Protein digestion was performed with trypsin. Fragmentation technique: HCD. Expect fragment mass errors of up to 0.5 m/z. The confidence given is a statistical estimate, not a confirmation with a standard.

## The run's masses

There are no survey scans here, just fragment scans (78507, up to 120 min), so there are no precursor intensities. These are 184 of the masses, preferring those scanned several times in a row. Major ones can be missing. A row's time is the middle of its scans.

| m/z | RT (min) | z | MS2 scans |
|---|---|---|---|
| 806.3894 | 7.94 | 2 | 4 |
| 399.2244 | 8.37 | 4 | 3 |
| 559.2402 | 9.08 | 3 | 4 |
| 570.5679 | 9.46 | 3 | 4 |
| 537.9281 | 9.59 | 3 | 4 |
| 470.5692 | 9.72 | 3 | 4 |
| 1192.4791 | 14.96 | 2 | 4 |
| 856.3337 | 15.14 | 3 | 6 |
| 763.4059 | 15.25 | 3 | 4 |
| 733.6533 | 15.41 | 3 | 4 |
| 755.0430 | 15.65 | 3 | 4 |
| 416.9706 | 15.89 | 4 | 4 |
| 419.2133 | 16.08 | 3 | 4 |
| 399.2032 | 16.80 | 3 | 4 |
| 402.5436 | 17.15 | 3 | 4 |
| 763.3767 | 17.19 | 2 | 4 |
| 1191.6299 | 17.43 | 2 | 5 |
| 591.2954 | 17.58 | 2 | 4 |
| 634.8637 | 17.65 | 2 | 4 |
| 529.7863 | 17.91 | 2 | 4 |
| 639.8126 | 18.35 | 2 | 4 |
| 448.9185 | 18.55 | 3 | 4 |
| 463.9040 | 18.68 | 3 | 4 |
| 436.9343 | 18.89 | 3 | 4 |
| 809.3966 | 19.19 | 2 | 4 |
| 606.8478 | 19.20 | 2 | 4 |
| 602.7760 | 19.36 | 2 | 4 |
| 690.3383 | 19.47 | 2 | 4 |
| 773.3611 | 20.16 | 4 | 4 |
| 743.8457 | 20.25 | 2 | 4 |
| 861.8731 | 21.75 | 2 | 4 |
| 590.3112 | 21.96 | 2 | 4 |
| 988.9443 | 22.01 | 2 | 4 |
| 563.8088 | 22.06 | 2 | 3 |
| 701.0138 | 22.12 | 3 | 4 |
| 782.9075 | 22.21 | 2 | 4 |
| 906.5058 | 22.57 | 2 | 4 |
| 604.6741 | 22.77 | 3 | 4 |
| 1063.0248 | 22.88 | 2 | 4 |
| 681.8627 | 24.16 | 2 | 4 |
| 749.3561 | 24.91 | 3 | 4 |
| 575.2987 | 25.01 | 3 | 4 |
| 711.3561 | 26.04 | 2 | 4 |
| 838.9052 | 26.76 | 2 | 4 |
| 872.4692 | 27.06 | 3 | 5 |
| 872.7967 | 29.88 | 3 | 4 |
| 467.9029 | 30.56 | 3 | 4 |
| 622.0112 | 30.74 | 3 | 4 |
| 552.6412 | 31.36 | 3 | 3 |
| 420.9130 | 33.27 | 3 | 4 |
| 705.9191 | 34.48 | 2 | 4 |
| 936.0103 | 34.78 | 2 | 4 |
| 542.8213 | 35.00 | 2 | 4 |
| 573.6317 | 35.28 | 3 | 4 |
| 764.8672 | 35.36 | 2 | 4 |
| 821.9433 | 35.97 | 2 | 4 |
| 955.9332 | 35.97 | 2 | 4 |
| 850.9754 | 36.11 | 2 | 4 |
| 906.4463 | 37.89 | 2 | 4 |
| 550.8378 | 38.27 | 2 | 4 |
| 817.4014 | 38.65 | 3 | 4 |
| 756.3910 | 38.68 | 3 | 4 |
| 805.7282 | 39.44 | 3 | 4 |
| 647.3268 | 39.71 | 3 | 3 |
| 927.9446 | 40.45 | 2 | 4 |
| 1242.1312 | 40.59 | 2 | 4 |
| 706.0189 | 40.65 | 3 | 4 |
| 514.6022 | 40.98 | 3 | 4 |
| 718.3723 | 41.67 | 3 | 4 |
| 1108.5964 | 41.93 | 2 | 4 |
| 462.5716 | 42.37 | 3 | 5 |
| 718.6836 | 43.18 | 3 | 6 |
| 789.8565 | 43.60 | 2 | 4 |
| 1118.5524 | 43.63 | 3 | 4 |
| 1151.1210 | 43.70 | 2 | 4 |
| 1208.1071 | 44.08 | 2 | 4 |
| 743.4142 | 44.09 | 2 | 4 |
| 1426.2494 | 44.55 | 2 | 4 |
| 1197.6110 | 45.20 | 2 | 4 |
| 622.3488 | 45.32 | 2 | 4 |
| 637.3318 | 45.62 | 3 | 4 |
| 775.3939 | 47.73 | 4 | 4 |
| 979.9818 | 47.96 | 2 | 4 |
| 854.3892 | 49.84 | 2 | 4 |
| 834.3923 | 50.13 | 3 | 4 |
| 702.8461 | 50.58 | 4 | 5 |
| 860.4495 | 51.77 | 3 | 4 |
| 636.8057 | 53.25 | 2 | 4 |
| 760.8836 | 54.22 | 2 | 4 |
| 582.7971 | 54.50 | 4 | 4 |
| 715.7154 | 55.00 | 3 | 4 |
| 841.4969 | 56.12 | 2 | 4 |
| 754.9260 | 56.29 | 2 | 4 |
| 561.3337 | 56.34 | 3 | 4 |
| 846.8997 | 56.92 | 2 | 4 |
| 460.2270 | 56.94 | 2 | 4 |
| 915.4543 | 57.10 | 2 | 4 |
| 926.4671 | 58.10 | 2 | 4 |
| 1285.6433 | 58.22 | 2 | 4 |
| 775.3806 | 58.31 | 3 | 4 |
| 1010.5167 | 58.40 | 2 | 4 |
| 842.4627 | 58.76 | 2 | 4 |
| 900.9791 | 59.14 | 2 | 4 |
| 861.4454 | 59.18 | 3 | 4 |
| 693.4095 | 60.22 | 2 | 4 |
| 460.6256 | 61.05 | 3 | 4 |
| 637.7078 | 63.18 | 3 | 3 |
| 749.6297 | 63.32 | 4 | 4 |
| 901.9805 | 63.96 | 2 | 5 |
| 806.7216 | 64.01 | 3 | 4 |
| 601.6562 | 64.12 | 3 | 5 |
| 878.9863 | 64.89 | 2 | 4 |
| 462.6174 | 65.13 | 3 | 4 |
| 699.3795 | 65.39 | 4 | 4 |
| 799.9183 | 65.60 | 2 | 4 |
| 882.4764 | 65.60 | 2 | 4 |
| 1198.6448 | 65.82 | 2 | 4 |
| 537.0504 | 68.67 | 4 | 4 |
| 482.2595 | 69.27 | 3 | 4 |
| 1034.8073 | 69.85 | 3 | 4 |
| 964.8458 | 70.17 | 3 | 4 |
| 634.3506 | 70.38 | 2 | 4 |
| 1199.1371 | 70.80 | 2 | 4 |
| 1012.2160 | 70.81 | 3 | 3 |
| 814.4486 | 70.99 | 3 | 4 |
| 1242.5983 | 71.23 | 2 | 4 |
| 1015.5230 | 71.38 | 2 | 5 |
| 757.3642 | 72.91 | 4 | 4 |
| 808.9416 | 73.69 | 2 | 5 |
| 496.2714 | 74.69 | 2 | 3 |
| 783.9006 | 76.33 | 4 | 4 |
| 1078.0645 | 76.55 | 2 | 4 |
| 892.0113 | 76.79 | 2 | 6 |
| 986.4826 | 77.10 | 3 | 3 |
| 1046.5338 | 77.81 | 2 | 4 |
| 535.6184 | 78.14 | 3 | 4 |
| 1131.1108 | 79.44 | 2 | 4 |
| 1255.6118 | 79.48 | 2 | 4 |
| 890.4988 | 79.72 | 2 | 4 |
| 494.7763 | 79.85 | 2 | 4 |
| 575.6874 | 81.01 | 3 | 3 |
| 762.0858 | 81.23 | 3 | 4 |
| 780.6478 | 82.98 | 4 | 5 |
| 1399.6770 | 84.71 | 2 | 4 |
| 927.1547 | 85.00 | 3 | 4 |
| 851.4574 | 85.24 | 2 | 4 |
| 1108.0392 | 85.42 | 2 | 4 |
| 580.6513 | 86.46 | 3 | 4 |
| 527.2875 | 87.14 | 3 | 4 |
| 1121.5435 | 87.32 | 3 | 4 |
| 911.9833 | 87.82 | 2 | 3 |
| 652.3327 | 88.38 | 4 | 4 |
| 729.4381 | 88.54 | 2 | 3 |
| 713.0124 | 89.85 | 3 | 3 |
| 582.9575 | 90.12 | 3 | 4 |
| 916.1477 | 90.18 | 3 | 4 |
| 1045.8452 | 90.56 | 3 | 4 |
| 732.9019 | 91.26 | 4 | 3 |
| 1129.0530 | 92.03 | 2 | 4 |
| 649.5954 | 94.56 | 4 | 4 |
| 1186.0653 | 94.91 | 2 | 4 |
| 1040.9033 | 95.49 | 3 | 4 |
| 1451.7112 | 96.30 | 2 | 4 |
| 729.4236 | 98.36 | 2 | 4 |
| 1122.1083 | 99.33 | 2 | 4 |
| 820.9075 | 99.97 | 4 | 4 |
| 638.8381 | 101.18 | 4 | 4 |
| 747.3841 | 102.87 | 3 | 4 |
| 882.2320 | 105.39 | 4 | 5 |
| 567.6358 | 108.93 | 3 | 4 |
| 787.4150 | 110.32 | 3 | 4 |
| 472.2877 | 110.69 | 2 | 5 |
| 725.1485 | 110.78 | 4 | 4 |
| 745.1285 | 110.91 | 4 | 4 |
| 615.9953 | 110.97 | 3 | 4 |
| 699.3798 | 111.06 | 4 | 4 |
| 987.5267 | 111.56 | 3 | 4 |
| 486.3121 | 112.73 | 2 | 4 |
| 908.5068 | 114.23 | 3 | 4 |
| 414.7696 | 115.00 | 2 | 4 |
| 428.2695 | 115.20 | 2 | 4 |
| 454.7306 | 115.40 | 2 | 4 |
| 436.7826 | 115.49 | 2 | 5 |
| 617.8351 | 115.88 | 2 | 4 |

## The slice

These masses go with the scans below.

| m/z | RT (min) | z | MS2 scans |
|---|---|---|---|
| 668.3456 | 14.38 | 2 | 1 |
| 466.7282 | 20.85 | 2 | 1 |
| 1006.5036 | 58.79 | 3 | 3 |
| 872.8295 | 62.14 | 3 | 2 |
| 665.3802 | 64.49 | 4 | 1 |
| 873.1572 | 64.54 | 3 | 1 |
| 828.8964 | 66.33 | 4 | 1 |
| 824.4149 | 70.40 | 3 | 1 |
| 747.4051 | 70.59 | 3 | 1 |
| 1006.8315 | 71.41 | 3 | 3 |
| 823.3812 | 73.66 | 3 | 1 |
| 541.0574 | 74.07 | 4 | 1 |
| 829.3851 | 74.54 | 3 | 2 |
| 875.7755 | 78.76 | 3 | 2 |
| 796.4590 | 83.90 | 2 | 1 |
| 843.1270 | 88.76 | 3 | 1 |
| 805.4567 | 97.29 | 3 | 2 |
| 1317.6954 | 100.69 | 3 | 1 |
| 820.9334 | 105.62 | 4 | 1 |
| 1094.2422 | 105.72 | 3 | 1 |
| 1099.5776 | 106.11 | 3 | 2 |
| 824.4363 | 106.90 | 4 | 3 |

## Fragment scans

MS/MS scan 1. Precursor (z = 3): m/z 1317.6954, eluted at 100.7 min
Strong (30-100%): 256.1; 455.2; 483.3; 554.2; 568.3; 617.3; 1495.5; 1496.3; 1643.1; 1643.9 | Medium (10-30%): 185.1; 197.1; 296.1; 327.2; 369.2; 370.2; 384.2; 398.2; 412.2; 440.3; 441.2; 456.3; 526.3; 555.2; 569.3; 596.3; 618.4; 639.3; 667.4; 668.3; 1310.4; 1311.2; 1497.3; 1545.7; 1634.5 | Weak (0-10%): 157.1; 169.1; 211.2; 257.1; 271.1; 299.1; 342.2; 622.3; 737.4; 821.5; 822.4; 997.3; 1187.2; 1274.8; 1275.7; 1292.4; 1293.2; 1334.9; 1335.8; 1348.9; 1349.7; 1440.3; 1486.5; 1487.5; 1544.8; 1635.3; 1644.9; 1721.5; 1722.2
Ions assigned: {"a2+": 157.1, "b2+": 185.1, "b3+": 256.1, "b4+": 369.2, "a5+": 412.2, "b5+": 440.3, "a6+": 483.3, "b7+": 568.3, "b7+ M+1": 569.3, "y5+": 617.3, "y5+ M+1": 618.4, "a8+": 639.3, "b8+": 667.4, "b8+ M+1": 668.3, "y7+": 821.5, "y7+ M+1": 822.4, "y27+++": 997.3, "y27++": 1495.5, "y28++": 1544.8, "y30++": 1643.1, "b18+": 1643.9, "b18+ M+1": 1644.9}
Interpretation: AIAIAAGVPVVPGTD[Methyl]SPISSLHEAHEFSNTFGFPIIFK, speculative; or AIAIAAGVPVVPGTDSPISSLHEAHE[Methyl]FSNTFGFPIIFK, speculative; or AIAIAAGVPVVPGTDSPISSLHE[Methyl]AHEFSNTFGFPIIFK, speculative
The site of the modification is ambiguous.

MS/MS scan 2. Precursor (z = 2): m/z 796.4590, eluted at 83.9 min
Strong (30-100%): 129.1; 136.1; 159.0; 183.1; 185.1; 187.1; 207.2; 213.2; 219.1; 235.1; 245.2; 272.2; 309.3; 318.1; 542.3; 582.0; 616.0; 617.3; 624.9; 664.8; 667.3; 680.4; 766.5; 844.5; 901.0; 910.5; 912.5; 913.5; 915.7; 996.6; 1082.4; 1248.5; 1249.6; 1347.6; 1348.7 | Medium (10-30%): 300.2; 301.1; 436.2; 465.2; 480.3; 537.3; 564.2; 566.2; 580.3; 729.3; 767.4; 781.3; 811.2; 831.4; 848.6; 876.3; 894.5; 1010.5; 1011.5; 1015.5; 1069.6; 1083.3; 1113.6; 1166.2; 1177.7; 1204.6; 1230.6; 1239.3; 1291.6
Ions assigned: {"a2+": 207.2, "b2+": 235.1, "y2+": 245.2, "b3-H2O+": 318.1, "b4-H2O+": 465.2, "b5-H2O+": 564.2, "b12++": 624.9, "y7+": 680.4, "b8-H2O+": 894.5, "b8+": 912.5, "b8+ M+1": 913.5, "y10+": 1010.5, "b11+": 1177.7, "b12-H2O+": 1230.6, "b12+": 1248.5, "b12+ M+1": 1249.6, "b13+": 1347.6, "b13+ M+1": 1348.7}
Interpretation: SFTFVTKTPPAAVLL, firm

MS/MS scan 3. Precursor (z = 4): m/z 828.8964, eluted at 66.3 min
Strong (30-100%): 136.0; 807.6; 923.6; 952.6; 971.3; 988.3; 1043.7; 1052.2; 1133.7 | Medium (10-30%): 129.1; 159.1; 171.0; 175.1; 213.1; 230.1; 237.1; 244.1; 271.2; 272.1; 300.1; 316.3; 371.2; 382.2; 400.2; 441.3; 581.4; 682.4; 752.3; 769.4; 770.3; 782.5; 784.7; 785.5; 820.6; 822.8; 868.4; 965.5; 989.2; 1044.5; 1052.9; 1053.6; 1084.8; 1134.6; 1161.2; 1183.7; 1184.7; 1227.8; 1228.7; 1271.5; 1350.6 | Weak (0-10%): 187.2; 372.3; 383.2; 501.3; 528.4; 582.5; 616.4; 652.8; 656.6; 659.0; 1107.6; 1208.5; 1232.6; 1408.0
Ions assigned: {"imm. Y": 136.0, "b2+": 171.0, "y1+": 175.1, "a3+": 244.1, "b4-H2O+": 382.2, "b4+": 400.2, "y3+": 441.3, "y15+++": 616.4, "y11++": 656.6, "y5+": 682.4, "b8-H2O+ or y6-NH3+": 752.3, "y6+": 769.4, "y7+": 868.4, "y15++": 923.6, "y25+++": 971.3, "y16++": 988.3, "y17-H2O++": 1043.7, "y17++": 1052.2, "y18++": 1133.7, "y19++": 1184.7, "b12+": 1208.5, "y21++": 1271.5, "y23++": 1350.6, "y24++": 1408.0}
Interpretation: LGTQPDSASSTYQEN[Deamidated]YEQMKALVSQLHER via the M+1 peak, tentative; or LGTQPDSASSTYQENYEQMKALVSQLHER via the M+2 peak, speculative; or LGTQPDSASSTYQENYEQ[Deamidated]MKALVSQLHER via the M+1 peak, speculative; or LGTQPDSASSTYQ[Deamidated]ENYEQMKALVSQLHER via the M+1 peak, speculative
The extra dalton could be deamidation or an isotope peak.

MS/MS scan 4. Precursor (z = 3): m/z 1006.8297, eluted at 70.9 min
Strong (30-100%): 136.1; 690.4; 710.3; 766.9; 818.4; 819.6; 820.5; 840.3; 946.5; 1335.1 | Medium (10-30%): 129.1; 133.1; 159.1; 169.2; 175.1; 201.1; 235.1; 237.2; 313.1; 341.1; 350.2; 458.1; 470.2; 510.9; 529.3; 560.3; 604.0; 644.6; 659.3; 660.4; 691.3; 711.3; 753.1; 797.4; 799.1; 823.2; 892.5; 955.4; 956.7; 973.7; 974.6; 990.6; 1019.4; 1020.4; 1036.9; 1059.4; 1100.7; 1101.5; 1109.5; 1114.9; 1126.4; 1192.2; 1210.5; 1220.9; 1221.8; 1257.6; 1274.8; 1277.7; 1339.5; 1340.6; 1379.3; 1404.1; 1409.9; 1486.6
Ions assigned: {"imm. Y": 136.1, "y1+": 175.1, "b3+": 350.2, "b13++": 710.3, "b14++ or b20+++": 766.9, "y8+": 818.4, "b22+++": 819.6, "b15++": 840.3, "y9+": 946.5, "b17++": 955.4, "b18++": 1036.9, "y10+": 1109.5, "y21++": 1192.2, "y11+": 1210.5, "y23++": 1277.7, "y24++": 1335.1, "y12+": 1339.5, "y12+ M+1": 1340.6, "y25++": 1404.1, "y13+": 1486.6}
Interpretation: LVHN[Deamidated]GNPNRTLAMIFETYQPGTTTGER, good

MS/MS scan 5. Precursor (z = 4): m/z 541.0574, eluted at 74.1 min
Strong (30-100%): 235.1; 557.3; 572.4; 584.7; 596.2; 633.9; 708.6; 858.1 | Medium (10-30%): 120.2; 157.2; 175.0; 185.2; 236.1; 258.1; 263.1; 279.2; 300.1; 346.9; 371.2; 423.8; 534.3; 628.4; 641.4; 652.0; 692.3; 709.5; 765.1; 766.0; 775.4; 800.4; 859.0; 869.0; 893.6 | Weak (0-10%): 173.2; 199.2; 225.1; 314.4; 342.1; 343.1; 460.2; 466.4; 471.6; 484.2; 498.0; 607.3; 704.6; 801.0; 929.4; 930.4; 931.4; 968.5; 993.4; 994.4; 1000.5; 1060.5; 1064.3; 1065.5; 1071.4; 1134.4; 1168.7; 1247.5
Ions assigned: {"imm. F": 120.2, "y1-H2O+": 157.2, "y1+": 175.0, "a2+": 235.1, "b2+": 263.1, "y8++": 466.4, "y14+++ or a5+": 534.3, "y15+++": 572.4, "y16+++": 596.2, "y5+": 607.3, "y17+++": 633.9, "y11++": 652.0, "y12++": 708.6, "y13++": 765.1, "y14++": 800.4, "y15++": 858.1, "y16++": 893.6, "y8+": 931.4, "b18++": 994.4}
Interpretation: DFIADAILSRKPQVVGIYR, firm

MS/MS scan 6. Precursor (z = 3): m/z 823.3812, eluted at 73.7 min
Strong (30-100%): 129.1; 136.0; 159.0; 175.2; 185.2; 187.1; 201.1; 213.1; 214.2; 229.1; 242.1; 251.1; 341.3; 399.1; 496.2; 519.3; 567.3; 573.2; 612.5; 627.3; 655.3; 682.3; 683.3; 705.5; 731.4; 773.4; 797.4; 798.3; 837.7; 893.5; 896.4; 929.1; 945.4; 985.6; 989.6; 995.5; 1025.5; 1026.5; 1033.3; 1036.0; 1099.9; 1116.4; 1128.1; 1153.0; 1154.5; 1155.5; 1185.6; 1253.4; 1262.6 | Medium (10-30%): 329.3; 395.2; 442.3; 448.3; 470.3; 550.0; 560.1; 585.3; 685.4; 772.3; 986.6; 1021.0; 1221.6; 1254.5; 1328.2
Ions assigned: {"imm. Y": 136.0, "y1+": 175.2, "b2+": 214.2, "y4+": 519.3, "b11-H2O++": 550.0, "y5+": 682.3, "y12++": 705.5, "y6+": 797.4, "y15++": 893.5, "y7+": 896.4, "y16++": 929.1, "b9+": 945.4, "y8+": 1025.5, "y8+ M+1": 1026.5, "b11+": 1116.4, "y20++": 1128.1, "y9+": 1154.5, "y9+ M+1": 1155.5, "y10+": 1253.4, "y10+ M+1": 1254.5}
Interpretation: VND[Dehydrated]GPFADFNGVVEEVDYEKSR, tentative; or VNDGPFAD[Dehydrated]FNGVVEEVDYEKSR, speculative
The site of the modification is ambiguous.

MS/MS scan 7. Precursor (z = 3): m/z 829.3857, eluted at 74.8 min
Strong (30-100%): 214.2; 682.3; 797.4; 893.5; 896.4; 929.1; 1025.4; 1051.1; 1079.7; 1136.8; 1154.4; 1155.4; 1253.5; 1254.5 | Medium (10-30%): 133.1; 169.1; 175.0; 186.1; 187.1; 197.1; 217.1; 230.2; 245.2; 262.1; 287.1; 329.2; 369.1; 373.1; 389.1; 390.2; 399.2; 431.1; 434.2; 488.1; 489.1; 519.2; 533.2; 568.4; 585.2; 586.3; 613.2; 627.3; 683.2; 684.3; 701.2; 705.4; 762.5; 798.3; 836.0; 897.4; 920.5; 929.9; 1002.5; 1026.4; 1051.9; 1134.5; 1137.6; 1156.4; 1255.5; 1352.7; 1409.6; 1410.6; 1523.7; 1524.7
Ions assigned: {"y1+": 175.0, "a2+": 186.1, "b2-NH3+": 197.1, "b2+": 214.2, "y2-NH3+": 245.2, "y2+": 262.1, "b3+": 329.2, "b4-NH3+": 369.1, "y3+": 390.2, "y6++": 399.2, "y4+": 519.2, "b6-NH3+": 613.2, "y10++": 627.3, "y5+": 682.3, "b7+ or y18+++": 701.2, "y12++": 705.4, "y13++": 762.5, "y6+": 797.4, "y14++": 836.0, "y15++": 893.5, "y7+": 896.4, "y7+ M+1": 897.4, "y16++": 929.1, "y17++": 1002.5, "y8+": 1025.4, "y8+ M+1": 1026.4, "y18++": 1051.1, "y19++": 1079.7, "b11+": 1134.5, "y20++": 1136.8, "y9+": 1154.4, "y9+ M+1": 1155.4, "y10+": 1253.5, "y10+ M+1": 1254.5, "y11+": 1352.7, "y12+": 1409.6, "y12+ M+1": 1410.6, "y13+": 1523.7, "y13+ M+1": 1524.7}
Interpretation: VNDGPFADFNGVVEEVDYEKSR, firm

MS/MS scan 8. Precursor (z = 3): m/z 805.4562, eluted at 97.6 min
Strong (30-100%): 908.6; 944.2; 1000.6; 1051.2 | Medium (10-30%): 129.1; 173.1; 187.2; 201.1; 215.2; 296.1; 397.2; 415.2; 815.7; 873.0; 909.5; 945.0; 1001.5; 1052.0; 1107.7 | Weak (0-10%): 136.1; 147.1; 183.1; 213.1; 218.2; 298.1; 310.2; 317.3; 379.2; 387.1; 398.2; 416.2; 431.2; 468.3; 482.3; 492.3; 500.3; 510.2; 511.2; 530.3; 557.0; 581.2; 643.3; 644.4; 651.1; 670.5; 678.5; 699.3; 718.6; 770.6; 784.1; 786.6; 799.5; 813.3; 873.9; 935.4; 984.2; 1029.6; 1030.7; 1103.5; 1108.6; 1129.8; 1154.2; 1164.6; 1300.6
Ions assigned: -
Interpretation: unassigned

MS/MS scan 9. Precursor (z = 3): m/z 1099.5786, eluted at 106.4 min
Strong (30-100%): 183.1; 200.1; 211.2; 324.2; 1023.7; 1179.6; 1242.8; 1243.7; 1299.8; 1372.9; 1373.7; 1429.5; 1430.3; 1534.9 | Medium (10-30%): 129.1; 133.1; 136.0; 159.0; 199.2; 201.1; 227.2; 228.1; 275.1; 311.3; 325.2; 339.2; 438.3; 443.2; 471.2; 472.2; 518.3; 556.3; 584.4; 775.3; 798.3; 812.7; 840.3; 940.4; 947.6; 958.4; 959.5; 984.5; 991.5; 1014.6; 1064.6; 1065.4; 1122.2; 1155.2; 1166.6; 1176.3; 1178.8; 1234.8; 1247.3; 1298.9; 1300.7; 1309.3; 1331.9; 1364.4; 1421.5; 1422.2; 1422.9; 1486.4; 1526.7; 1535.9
Ions assigned: {"y1-H2O+": 129.1, "imm. Y": 136.0, "a2+ or y2-H2O+": 200.1, "b2+": 228.1, "y3+": 275.1, "b4+": 438.3, "y5+": 518.3, "y16++": 840.3, "y10+": 959.5, "y27+++": 991.5, "b18-H2O++": 1014.6, "b18++": 1023.7, "b10+": 1166.6, "y22++": 1179.6, "y23++": 1243.7, "y24++": 1299.8, "y25++": 1373.7, "y28++": 1534.9}
Interpretation: NIPLLFLQNITGFM[Oxidation]VGRDYEAEGIAKDGAK, good

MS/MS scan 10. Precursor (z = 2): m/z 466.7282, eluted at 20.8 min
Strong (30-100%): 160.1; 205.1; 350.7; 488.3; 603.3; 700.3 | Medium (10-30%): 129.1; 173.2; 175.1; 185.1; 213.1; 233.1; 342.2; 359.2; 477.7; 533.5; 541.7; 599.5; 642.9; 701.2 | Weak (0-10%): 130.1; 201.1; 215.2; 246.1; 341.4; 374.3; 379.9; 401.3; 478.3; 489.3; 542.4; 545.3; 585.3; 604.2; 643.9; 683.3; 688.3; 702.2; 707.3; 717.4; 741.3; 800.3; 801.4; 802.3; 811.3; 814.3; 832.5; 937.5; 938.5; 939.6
Ions assigned: {"y1+": 175.1, "a2+": 205.1, "b2-H2O+": 215.2, "b2+": 233.1, "y2+": 246.1, "y3-NH3+": 342.2, "y6++": 350.7, "y3+": 359.2, "y7++": 401.3, "y4+": 488.3, "y4+ M+1": 489.3, "y5-H2O+": 585.3, "y5+": 603.3, "y5+ M+1": 604.2, "y6-NH3+": 683.3, "y6+": 700.3, "y6+ M+1": 701.2, "b7-NH3+": 741.3, "y7+": 801.4, "y7+ M+1": 802.3}
Interpretation: MTPDELAR, firm

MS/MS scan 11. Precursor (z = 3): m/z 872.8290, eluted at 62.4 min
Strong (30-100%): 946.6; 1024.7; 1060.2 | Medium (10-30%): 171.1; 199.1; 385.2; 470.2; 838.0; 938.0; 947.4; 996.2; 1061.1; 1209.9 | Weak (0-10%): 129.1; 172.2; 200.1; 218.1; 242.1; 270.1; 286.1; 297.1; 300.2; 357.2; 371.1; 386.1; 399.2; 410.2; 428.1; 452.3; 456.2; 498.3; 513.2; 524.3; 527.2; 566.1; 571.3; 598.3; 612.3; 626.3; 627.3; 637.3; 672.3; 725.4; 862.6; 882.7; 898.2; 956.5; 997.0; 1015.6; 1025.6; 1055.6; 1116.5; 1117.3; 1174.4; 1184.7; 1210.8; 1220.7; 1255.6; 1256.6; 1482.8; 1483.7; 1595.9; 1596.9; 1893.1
Ions assigned: {"y1-H2O+": 129.1, "a2+": 171.1, "b2+": 199.1, "y2+": 218.1, "a3+": 242.1, "b3+": 270.1, "a4+": 357.2, "b4+": 385.2, "b4+ M+1": 386.1, "y4-H2O+": 428.1, "b5+": 498.3, "a7+": 598.3, "b7+": 626.3, "b7+ M+1": 627.3, "y6+": 672.3, "b8+": 725.4, "y15++": 862.6, "y16++": 898.2, "y17-NH3++ or y17-H2O++": 938.0, "y17++": 946.6, "y8+": 956.5, "y18++": 996.2, "y19-H2O++": 1015.6, "y19++": 1024.7, "y9+": 1055.6, "y20++": 1060.2, "y22++": 1174.4, "y10+": 1184.7, "y23++": 1209.9, "y11+": 1255.6, "y11+ M+1": 1256.6, "y13+": 1482.8, "y13+ M+1": 1483.7, "y14+": 1595.9, "y14+ M+1": 1596.9}
Interpretation: VVADIAGVPAQINIAEVRKPELDAK, firm

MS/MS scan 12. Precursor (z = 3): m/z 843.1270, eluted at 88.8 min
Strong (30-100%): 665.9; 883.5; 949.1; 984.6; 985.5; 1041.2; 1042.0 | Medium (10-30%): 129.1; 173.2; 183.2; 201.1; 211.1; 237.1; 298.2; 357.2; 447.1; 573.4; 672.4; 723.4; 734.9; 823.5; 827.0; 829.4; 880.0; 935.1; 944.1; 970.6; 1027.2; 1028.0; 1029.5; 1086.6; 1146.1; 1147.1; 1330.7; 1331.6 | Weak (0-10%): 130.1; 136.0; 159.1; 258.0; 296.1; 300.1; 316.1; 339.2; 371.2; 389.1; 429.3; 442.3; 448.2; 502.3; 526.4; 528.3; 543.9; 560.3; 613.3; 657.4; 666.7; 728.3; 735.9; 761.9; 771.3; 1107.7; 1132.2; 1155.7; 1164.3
Ions assigned: {"imm. W": 159.1, "a2+": 173.2, "b2-H2O+": 183.2, "b2+": 201.1, "b3-H2O+": 296.1, "y3+": 389.1, "y4+": 502.3, "y5+": 573.4, "a6+": 613.3, "y11++": 665.9, "y6+": 672.4, "y12++": 723.4, "y14++": 823.5, "y15++": 880.0, "y16-H2O++": 935.1, "y16++": 944.1, "y17++": 1029.5, "y9+": 1086.6, "y19++": 1107.7, "y20++": 1164.3, "y11+": 1330.7, "y11+ M+1": 1331.6}
Interpretation: ISLGVK[Carbamyl]QLAEDPFNNWVALNKK, good

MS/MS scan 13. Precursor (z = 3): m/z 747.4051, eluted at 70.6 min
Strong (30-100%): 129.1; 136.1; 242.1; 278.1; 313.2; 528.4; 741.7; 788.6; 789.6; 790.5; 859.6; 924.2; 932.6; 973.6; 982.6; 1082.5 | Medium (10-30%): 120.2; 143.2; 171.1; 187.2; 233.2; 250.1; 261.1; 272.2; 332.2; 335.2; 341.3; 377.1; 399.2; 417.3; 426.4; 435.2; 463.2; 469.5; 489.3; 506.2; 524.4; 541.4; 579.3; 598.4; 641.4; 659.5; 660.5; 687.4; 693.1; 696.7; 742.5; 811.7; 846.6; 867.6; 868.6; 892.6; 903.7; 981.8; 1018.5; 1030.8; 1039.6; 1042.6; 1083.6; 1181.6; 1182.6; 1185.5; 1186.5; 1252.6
Ions assigned: {"imm. F": 120.2, "imm. Y": 136.1, "a2+": 250.1, "b2-NH3+": 261.1, "y2+": 272.2, "b2+": 278.1, "b3+": 377.1, "y6++": 426.4, "b4+": 506.2, "y8++ or b9++": 528.4, "y4+": 541.4, "y14+++": 579.3, "y10++": 641.4, "precursor-H2O+++": 741.7, "y13++": 811.7, "y15++": 932.6, "b10+": 1185.5, "b10+ M+1": 1186.5}
Interpretation: YNVELIRAPEGFFYLRPR, firm

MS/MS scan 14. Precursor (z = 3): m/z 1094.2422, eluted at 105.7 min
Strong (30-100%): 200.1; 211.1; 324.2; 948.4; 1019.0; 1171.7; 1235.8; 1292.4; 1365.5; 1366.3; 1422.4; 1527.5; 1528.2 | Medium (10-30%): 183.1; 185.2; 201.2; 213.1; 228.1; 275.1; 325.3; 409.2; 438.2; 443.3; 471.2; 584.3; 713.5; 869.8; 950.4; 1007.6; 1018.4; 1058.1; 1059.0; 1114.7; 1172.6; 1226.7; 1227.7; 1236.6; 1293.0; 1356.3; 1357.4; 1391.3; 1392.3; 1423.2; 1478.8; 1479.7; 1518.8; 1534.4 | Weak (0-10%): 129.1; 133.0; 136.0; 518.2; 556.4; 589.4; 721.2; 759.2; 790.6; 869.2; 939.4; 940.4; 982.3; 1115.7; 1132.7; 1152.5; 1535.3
Compared with scan 9, this peptide measures about 16.01 Da lighter. The peaks in common include that scan's b2+, b4+, y3+ and y5+. Moved by the same mass, divided by the ion's charge: scan 9's y22++ to 1171.7, y23++ to 1235.8, y25++ to 1365.5.
Ions assigned: {"y1-H2O+": 129.1, "imm. Y": 136.0, "a2+ or y2-H2O+": 200.1, "b2-NH3+": 211.1, "b2+": 228.1, "y3+": 275.1, "b4+": 438.2, "y5+": 518.2, "y6+": 589.4, "y8+": 759.2, "y15++": 790.6, "b8+": 939.4, "y19++": 1007.6, "y28+++": 1019.0, "y20++": 1058.1, "y21++": 1114.7, "y22++": 1171.7, "y23-H2O++": 1226.7, "y23++": 1235.8, "y24++": 1292.4, "y25++": 1365.5, "y26++": 1422.4, "y27++": 1478.8, "y28++": 1527.5}
Interpretation: NIPLLFLQNITGFMVGRDYEAEGIAKDGAK, firm

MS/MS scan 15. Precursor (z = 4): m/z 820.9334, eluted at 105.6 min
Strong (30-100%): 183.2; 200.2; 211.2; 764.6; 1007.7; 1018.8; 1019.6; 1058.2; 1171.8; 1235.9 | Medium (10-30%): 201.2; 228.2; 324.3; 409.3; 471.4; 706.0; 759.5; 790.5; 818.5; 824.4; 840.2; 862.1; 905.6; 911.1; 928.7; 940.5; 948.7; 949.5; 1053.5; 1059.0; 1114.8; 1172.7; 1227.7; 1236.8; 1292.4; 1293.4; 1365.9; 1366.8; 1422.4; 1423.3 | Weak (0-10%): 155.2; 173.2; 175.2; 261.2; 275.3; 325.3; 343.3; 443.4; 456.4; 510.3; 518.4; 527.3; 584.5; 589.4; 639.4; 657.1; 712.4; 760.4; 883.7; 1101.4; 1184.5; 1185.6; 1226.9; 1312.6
Same neutral mass as scan 14, at another charge and at about the same time. The peaks in common include that scan's y20++, y21++, y22++, y23++, y24++, y25++, y26++ and y28+++.
Ions assigned: {"a2+ or y2-H2O+": 200.2, "b2-NH3+": 211.2, "b2+": 228.2, "y3+": 275.3, "y5+": 518.4, "y6+": 589.4, "y20+++": 706.0, "y8+": 759.5, "y8+ M+1": 760.4, "y15++": 790.5, "y23+++": 824.4, "y16++": 840.2, "y24+++": 862.1, "y17++": 905.6, "y25+++": 911.1, "y26+++": 948.7, "y19++": 1007.7, "y28+++": 1018.8, "b9+": 1053.5, "y20++": 1058.2, "y21++": 1114.8, "y22++": 1171.8, "y23-H2O++": 1226.9, "y23++": 1235.9, "y24++": 1292.4, "y25++": 1365.9, "y26++": 1422.4}
Interpretation: NIPLLFLQNITGFMVGRDYEAEGIAKDGAK, firm

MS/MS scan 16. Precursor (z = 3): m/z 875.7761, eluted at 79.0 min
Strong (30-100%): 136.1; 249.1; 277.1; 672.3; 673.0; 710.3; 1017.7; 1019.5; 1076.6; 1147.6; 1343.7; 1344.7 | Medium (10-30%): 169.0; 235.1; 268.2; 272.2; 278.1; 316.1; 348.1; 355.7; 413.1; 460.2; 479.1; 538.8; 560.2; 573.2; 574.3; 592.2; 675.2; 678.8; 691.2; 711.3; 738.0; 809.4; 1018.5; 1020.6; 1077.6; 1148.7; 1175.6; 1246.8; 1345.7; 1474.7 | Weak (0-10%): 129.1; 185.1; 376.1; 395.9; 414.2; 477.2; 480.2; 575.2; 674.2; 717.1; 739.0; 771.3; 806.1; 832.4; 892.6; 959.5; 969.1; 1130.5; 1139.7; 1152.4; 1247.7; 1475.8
Ions assigned: -
Interpretation: no confident match

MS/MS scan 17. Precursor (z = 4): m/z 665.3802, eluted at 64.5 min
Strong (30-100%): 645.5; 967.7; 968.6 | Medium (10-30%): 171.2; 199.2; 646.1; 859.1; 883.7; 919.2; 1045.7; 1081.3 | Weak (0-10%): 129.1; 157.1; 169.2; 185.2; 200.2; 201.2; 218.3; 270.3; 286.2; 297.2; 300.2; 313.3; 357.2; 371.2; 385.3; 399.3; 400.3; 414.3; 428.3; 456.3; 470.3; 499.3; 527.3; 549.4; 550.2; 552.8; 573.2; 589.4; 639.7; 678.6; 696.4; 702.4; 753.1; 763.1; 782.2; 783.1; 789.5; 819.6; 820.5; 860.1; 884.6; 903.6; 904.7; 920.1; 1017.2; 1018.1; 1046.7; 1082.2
Relative to scan 11, this peptide measures about 42.03 Da heavier. The peaks in common include that scan's b2+, b3+, b4+ and y2+. Shifted by that mass, divided by the ion's charge: scan 11's y15++ to 883.7, y16++ to 919.2, y17++ to 967.7, y18++ to 1017.2, y19++ to 1045.7.
Ions assigned: {"y1-H2O+": 129.1, "a2+": 171.2, "b2+": 199.2, "y2-NH3+": 201.2, "y2+": 218.3, "b3+": 270.3, "b4+": 385.3, "y4-H2O+": 428.3, "y17+++": 645.5, "y13++": 763.1, "y14++": 819.6, "y15++": 883.7, "y16++": 919.2, "y17++": 967.7, "y18++": 1017.2, "y19++": 1045.7, "y20++": 1081.3}
Interpretation: VVADIAGVPAQINIAEVRK[Acetyl]PELDAK, fair

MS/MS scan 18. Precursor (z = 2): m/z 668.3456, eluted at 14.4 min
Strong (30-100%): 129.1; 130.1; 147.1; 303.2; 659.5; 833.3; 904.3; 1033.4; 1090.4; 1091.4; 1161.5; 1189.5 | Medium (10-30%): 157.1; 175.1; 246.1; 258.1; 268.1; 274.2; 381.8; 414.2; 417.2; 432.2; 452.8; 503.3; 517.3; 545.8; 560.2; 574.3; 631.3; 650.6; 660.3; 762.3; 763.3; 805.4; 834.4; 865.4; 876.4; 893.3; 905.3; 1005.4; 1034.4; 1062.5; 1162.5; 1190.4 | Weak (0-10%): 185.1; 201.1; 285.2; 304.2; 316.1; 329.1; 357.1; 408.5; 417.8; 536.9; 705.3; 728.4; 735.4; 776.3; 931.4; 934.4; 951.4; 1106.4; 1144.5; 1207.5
Ions assigned: {"y1-H2O+": 129.1, "y1+": 147.1, "y2+": 246.1, "b2-NH3+": 268.1, "b2+": 285.2, "y3+": 303.2, "b6++": 381.8, "b3-H2O+ or y4-H2O+": 414.2, "b7++": 417.2, "b3+ or y4+": 432.2, "y9++ or b8++": 452.8, "y5+": 503.3, "b9++ or y10-H2O++": 517.3, "b10++": 545.8, "b4+": 560.2, "y6+": 574.3, "b5+": 631.3, "precursor-H2O++": 659.5, "y7+": 705.3, "b6+": 762.3, "b6+ M+1": 763.3, "y8+": 776.3, "a7+": 805.4, "b7+": 833.3, "b7+ M+1": 834.4, "a8+": 876.4, "y9+ or b8+": 904.3, "b9+": 1033.4, "b9+ M+1": 1034.4, "a10+": 1062.5, "b10+": 1090.4, "b10+ M+1": 1091.4, "b11+": 1189.5, "b11+ M+1": 1190.4, "y11+": 1207.5}
Interpretation: QRFQAMAAEGVK, tentative; or RQFQAMAAEGVK, tentative
The peaks leave doubt about the order of one residue pair.

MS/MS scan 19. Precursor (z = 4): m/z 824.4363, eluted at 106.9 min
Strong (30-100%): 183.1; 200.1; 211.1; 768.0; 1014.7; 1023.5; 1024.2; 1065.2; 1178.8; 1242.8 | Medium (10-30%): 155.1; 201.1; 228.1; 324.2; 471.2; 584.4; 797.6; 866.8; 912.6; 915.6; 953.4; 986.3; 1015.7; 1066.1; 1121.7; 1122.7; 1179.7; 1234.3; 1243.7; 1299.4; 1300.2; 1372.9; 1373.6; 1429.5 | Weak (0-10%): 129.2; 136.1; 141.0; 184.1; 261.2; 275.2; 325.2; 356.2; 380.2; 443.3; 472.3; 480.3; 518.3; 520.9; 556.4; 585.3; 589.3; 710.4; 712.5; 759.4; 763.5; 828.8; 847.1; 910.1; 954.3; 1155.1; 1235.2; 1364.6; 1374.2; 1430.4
Ions assigned: {"y1-H2O+": 129.2, "imm. Y": 136.1, "a2+ or y2-H2O+": 200.1, "b2-NH3+": 211.1, "b2+": 228.1, "y3+": 275.2, "y8++": 380.2, "y10++": 480.3, "y5+": 518.3, "y6+": 589.3, "y20+++": 710.4, "y8+": 759.4, "y15++": 797.6, "y23+++": 828.8, "y16++": 847.1, "y24+++": 866.8, "y17++": 912.6, "y25+++": 915.6, "y26+++": 953.4, "y18++": 986.3, "y19++": 1014.7, "y28+++": 1023.5, "y20++": 1065.2, "y21++": 1121.7, "y22++": 1178.8, "y23++": 1242.8, "y24++": 1299.4, "y25++": 1372.9, "y26++": 1429.5}
Interpretation: NIPLLFLQNITGFMVGRD[Methyl]YEAEGIAKDGAK, speculative; or NIPLLFLQNITGFMVGRDYE[Methyl]AEGIAKDGAK, speculative; or NIPLLFLQNITGFMVGR[Methyl]DYEAEGIAKDGAK, speculative; or NIPLLFLQNITGFMVGRDYEAE[Methyl]GIAKDGAK, speculative
The site of the modification is ambiguous.

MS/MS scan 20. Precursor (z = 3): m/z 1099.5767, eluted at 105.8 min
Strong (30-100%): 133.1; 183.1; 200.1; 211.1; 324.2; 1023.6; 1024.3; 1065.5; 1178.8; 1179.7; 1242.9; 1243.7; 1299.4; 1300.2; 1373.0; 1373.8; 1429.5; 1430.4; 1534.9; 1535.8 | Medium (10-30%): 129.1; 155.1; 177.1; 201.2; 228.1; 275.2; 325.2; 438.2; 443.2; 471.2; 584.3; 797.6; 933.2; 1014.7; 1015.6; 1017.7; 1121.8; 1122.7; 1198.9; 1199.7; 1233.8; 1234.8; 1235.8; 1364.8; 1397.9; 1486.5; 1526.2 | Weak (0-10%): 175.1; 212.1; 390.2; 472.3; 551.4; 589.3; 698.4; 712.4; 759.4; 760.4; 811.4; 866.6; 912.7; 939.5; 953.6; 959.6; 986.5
The same precursor as scan 9. The peaks in common include scan 9's b2+, b4+, b18++, y3+, y10+ and y25++.
Ions assigned: {"y1-H2O+": 129.1, "a2+ or y2-H2O+": 200.1, "b2-NH3+": 211.1, "b2+": 228.1, "y3+": 275.2, "y4+": 390.2, "b4+": 438.2, "b5+": 551.4, "y6+": 589.3, "b6+": 698.4, "y8+": 759.4, "b7+": 811.4, "b8+": 939.5, "y10+": 959.6, "b18-H2O++": 1014.7, "b18++": 1023.6, "y21++": 1122.7, "y23-H2O++ or y12-NH3+": 1234.8, "y25-H2O++": 1364.8, "y25++": 1373.8, "y26++": 1430.4}
Interpretation: NIPLLFLQNITGFM[Oxidation]VGRDYEAEGIAKDGAK, firm

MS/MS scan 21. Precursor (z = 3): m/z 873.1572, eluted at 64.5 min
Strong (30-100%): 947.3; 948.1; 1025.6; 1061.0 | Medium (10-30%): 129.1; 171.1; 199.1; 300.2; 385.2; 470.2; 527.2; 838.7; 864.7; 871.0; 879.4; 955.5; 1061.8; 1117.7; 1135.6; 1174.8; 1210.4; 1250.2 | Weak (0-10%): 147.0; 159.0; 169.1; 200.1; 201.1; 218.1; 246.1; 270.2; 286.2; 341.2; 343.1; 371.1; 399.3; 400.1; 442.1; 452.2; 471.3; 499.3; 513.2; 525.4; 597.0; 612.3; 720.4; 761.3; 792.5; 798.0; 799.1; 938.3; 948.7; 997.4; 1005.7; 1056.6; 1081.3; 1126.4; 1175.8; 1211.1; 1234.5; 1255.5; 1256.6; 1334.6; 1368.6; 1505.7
Ions assigned: {"y1-H2O+": 129.1, "y1+": 147.0, "a2+": 171.1, "b2+": 199.1, "y2+": 218.1, "b3+": 270.2, "b4+": 385.2, "y14++": 799.1, "y17++": 947.3, "y19++": 1025.6, "y20++": 1061.0, "y22++": 1174.8, "y23++": 1210.4, "y11+": 1255.5}
Interpretation: VVADIAGVPAQIN[Deamidated]IAEVRKPELDAK, speculative; or VVADIAGVPAQ[Deamidated]INIAEVRKPELDAK, speculative
The site of the modification is ambiguous.

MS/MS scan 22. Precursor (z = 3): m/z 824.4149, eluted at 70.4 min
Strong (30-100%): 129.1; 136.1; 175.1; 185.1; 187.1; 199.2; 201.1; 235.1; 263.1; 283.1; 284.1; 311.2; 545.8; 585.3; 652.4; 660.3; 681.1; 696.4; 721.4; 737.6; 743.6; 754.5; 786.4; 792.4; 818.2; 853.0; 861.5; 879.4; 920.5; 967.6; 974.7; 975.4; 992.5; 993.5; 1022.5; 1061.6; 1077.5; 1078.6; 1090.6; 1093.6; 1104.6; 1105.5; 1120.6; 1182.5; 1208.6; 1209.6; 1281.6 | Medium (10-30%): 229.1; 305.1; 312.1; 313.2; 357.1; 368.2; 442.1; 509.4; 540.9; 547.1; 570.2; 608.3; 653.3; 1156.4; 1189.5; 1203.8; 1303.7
Ions assigned: -
Interpretation: unassigned

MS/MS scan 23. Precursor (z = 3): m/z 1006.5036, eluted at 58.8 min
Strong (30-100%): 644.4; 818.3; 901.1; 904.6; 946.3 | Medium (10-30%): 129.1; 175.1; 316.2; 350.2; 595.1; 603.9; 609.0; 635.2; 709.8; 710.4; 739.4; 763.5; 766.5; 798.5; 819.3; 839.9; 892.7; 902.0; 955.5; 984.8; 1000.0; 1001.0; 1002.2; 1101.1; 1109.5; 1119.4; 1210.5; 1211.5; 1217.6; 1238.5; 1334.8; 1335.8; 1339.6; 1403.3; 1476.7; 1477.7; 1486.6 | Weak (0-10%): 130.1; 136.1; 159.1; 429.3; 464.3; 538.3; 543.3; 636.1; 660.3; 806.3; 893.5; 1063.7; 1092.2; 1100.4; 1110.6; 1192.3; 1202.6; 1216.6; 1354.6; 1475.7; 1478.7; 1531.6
Relative to scan 4, this peptide measures about 0.98 Da lighter. The peaks in common include scan 4's y1+, y8+, y10+, y11+, y12+, y13+, y21++ and y24++.
Ions assigned: {"imm. Y": 136.1, "y1+": 175.1, "b3+": 350.2, "b4+": 464.3, "b11++": 609.0, "b6+": 635.2, "b12++": 644.4, "b13++": 709.8, "b14++": 766.5, "y8+": 818.3, "y8+ M+1": 819.3, "b15++": 839.9, "y16++": 901.1, "b16++": 904.6, "y9+ or b17-H2O++": 946.3, "b19++": 1100.4, "y10+": 1109.5, "y10+ M+1": 1110.6, "y21++": 1192.3, "y11+": 1210.5, "y11+ M+1": 1211.5, "b11+": 1216.6, "y24++": 1334.8, "y12+": 1339.6, "y25++": 1403.3, "y13+": 1486.6}
Interpretation: LVHNGNPNRTLAMIFETYQPGTTTGER, firm

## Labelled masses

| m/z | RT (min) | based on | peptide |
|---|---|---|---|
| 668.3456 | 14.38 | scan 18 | QRFQAMAAEGVK (uncertain) |
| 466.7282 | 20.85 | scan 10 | MTPDELAR |
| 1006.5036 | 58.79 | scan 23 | LVHNGNPNRTLAMIFETYQPGTTTGER |
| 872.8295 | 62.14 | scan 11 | VVADIAGVPAQINIAEVRKPELDAK |
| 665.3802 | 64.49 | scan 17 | VVADIAGVPAQINIAEVRK[Acetyl]PELDAK (uncertain) |
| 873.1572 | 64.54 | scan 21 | VVADIAGVPAQIN[Deamidated]IAEVRKPELDAK (only a guess) |
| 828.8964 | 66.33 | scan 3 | LGTQPDSASSTYQEN[Deamidated]YEQMKALVSQLHER via the M+1 peak (uncertain) |
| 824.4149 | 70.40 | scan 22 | unlabelled |
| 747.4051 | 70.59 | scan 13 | YNVELIRAPEGFFYLRPR |
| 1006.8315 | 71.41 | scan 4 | LVHN[Deamidated]GNPNRTLAMIFETYQPGTTTGER |
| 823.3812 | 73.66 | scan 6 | VND[Dehydrated]GPFADFNGVVEEVDYEKSR (uncertain) |
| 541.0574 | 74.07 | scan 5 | DFIADAILSRKPQVVGIYR |
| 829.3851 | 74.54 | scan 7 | VNDGPFADFNGVVEEVDYEKSR |
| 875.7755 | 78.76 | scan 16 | unlabelled |
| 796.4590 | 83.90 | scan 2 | SFTFVTKTPPAAVLL |
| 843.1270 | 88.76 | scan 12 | ISLGVK[Carbamyl]QLAEDPFNNWVALNKK |
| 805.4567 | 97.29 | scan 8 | unlabelled |
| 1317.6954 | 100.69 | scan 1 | AIAIAAGVPVVPGTD[Methyl]SPISSLHEAHEFSNTFGFPIIFK (only a guess) |
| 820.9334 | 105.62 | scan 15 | NIPLLFLQNITGFMVGRDYEAEGIAKDGAK |
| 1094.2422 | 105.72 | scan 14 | NIPLLFLQNITGFMVGRDYEAEGIAKDGAK |
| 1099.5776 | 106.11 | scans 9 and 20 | NIPLLFLQNITGFM[Oxidation]VGRDYEAEGIAKDGAK |
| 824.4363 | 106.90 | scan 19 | NIPLLFLQNITGFMVGRD[Methyl]YEAEGIAKDGAK (site uncertain) |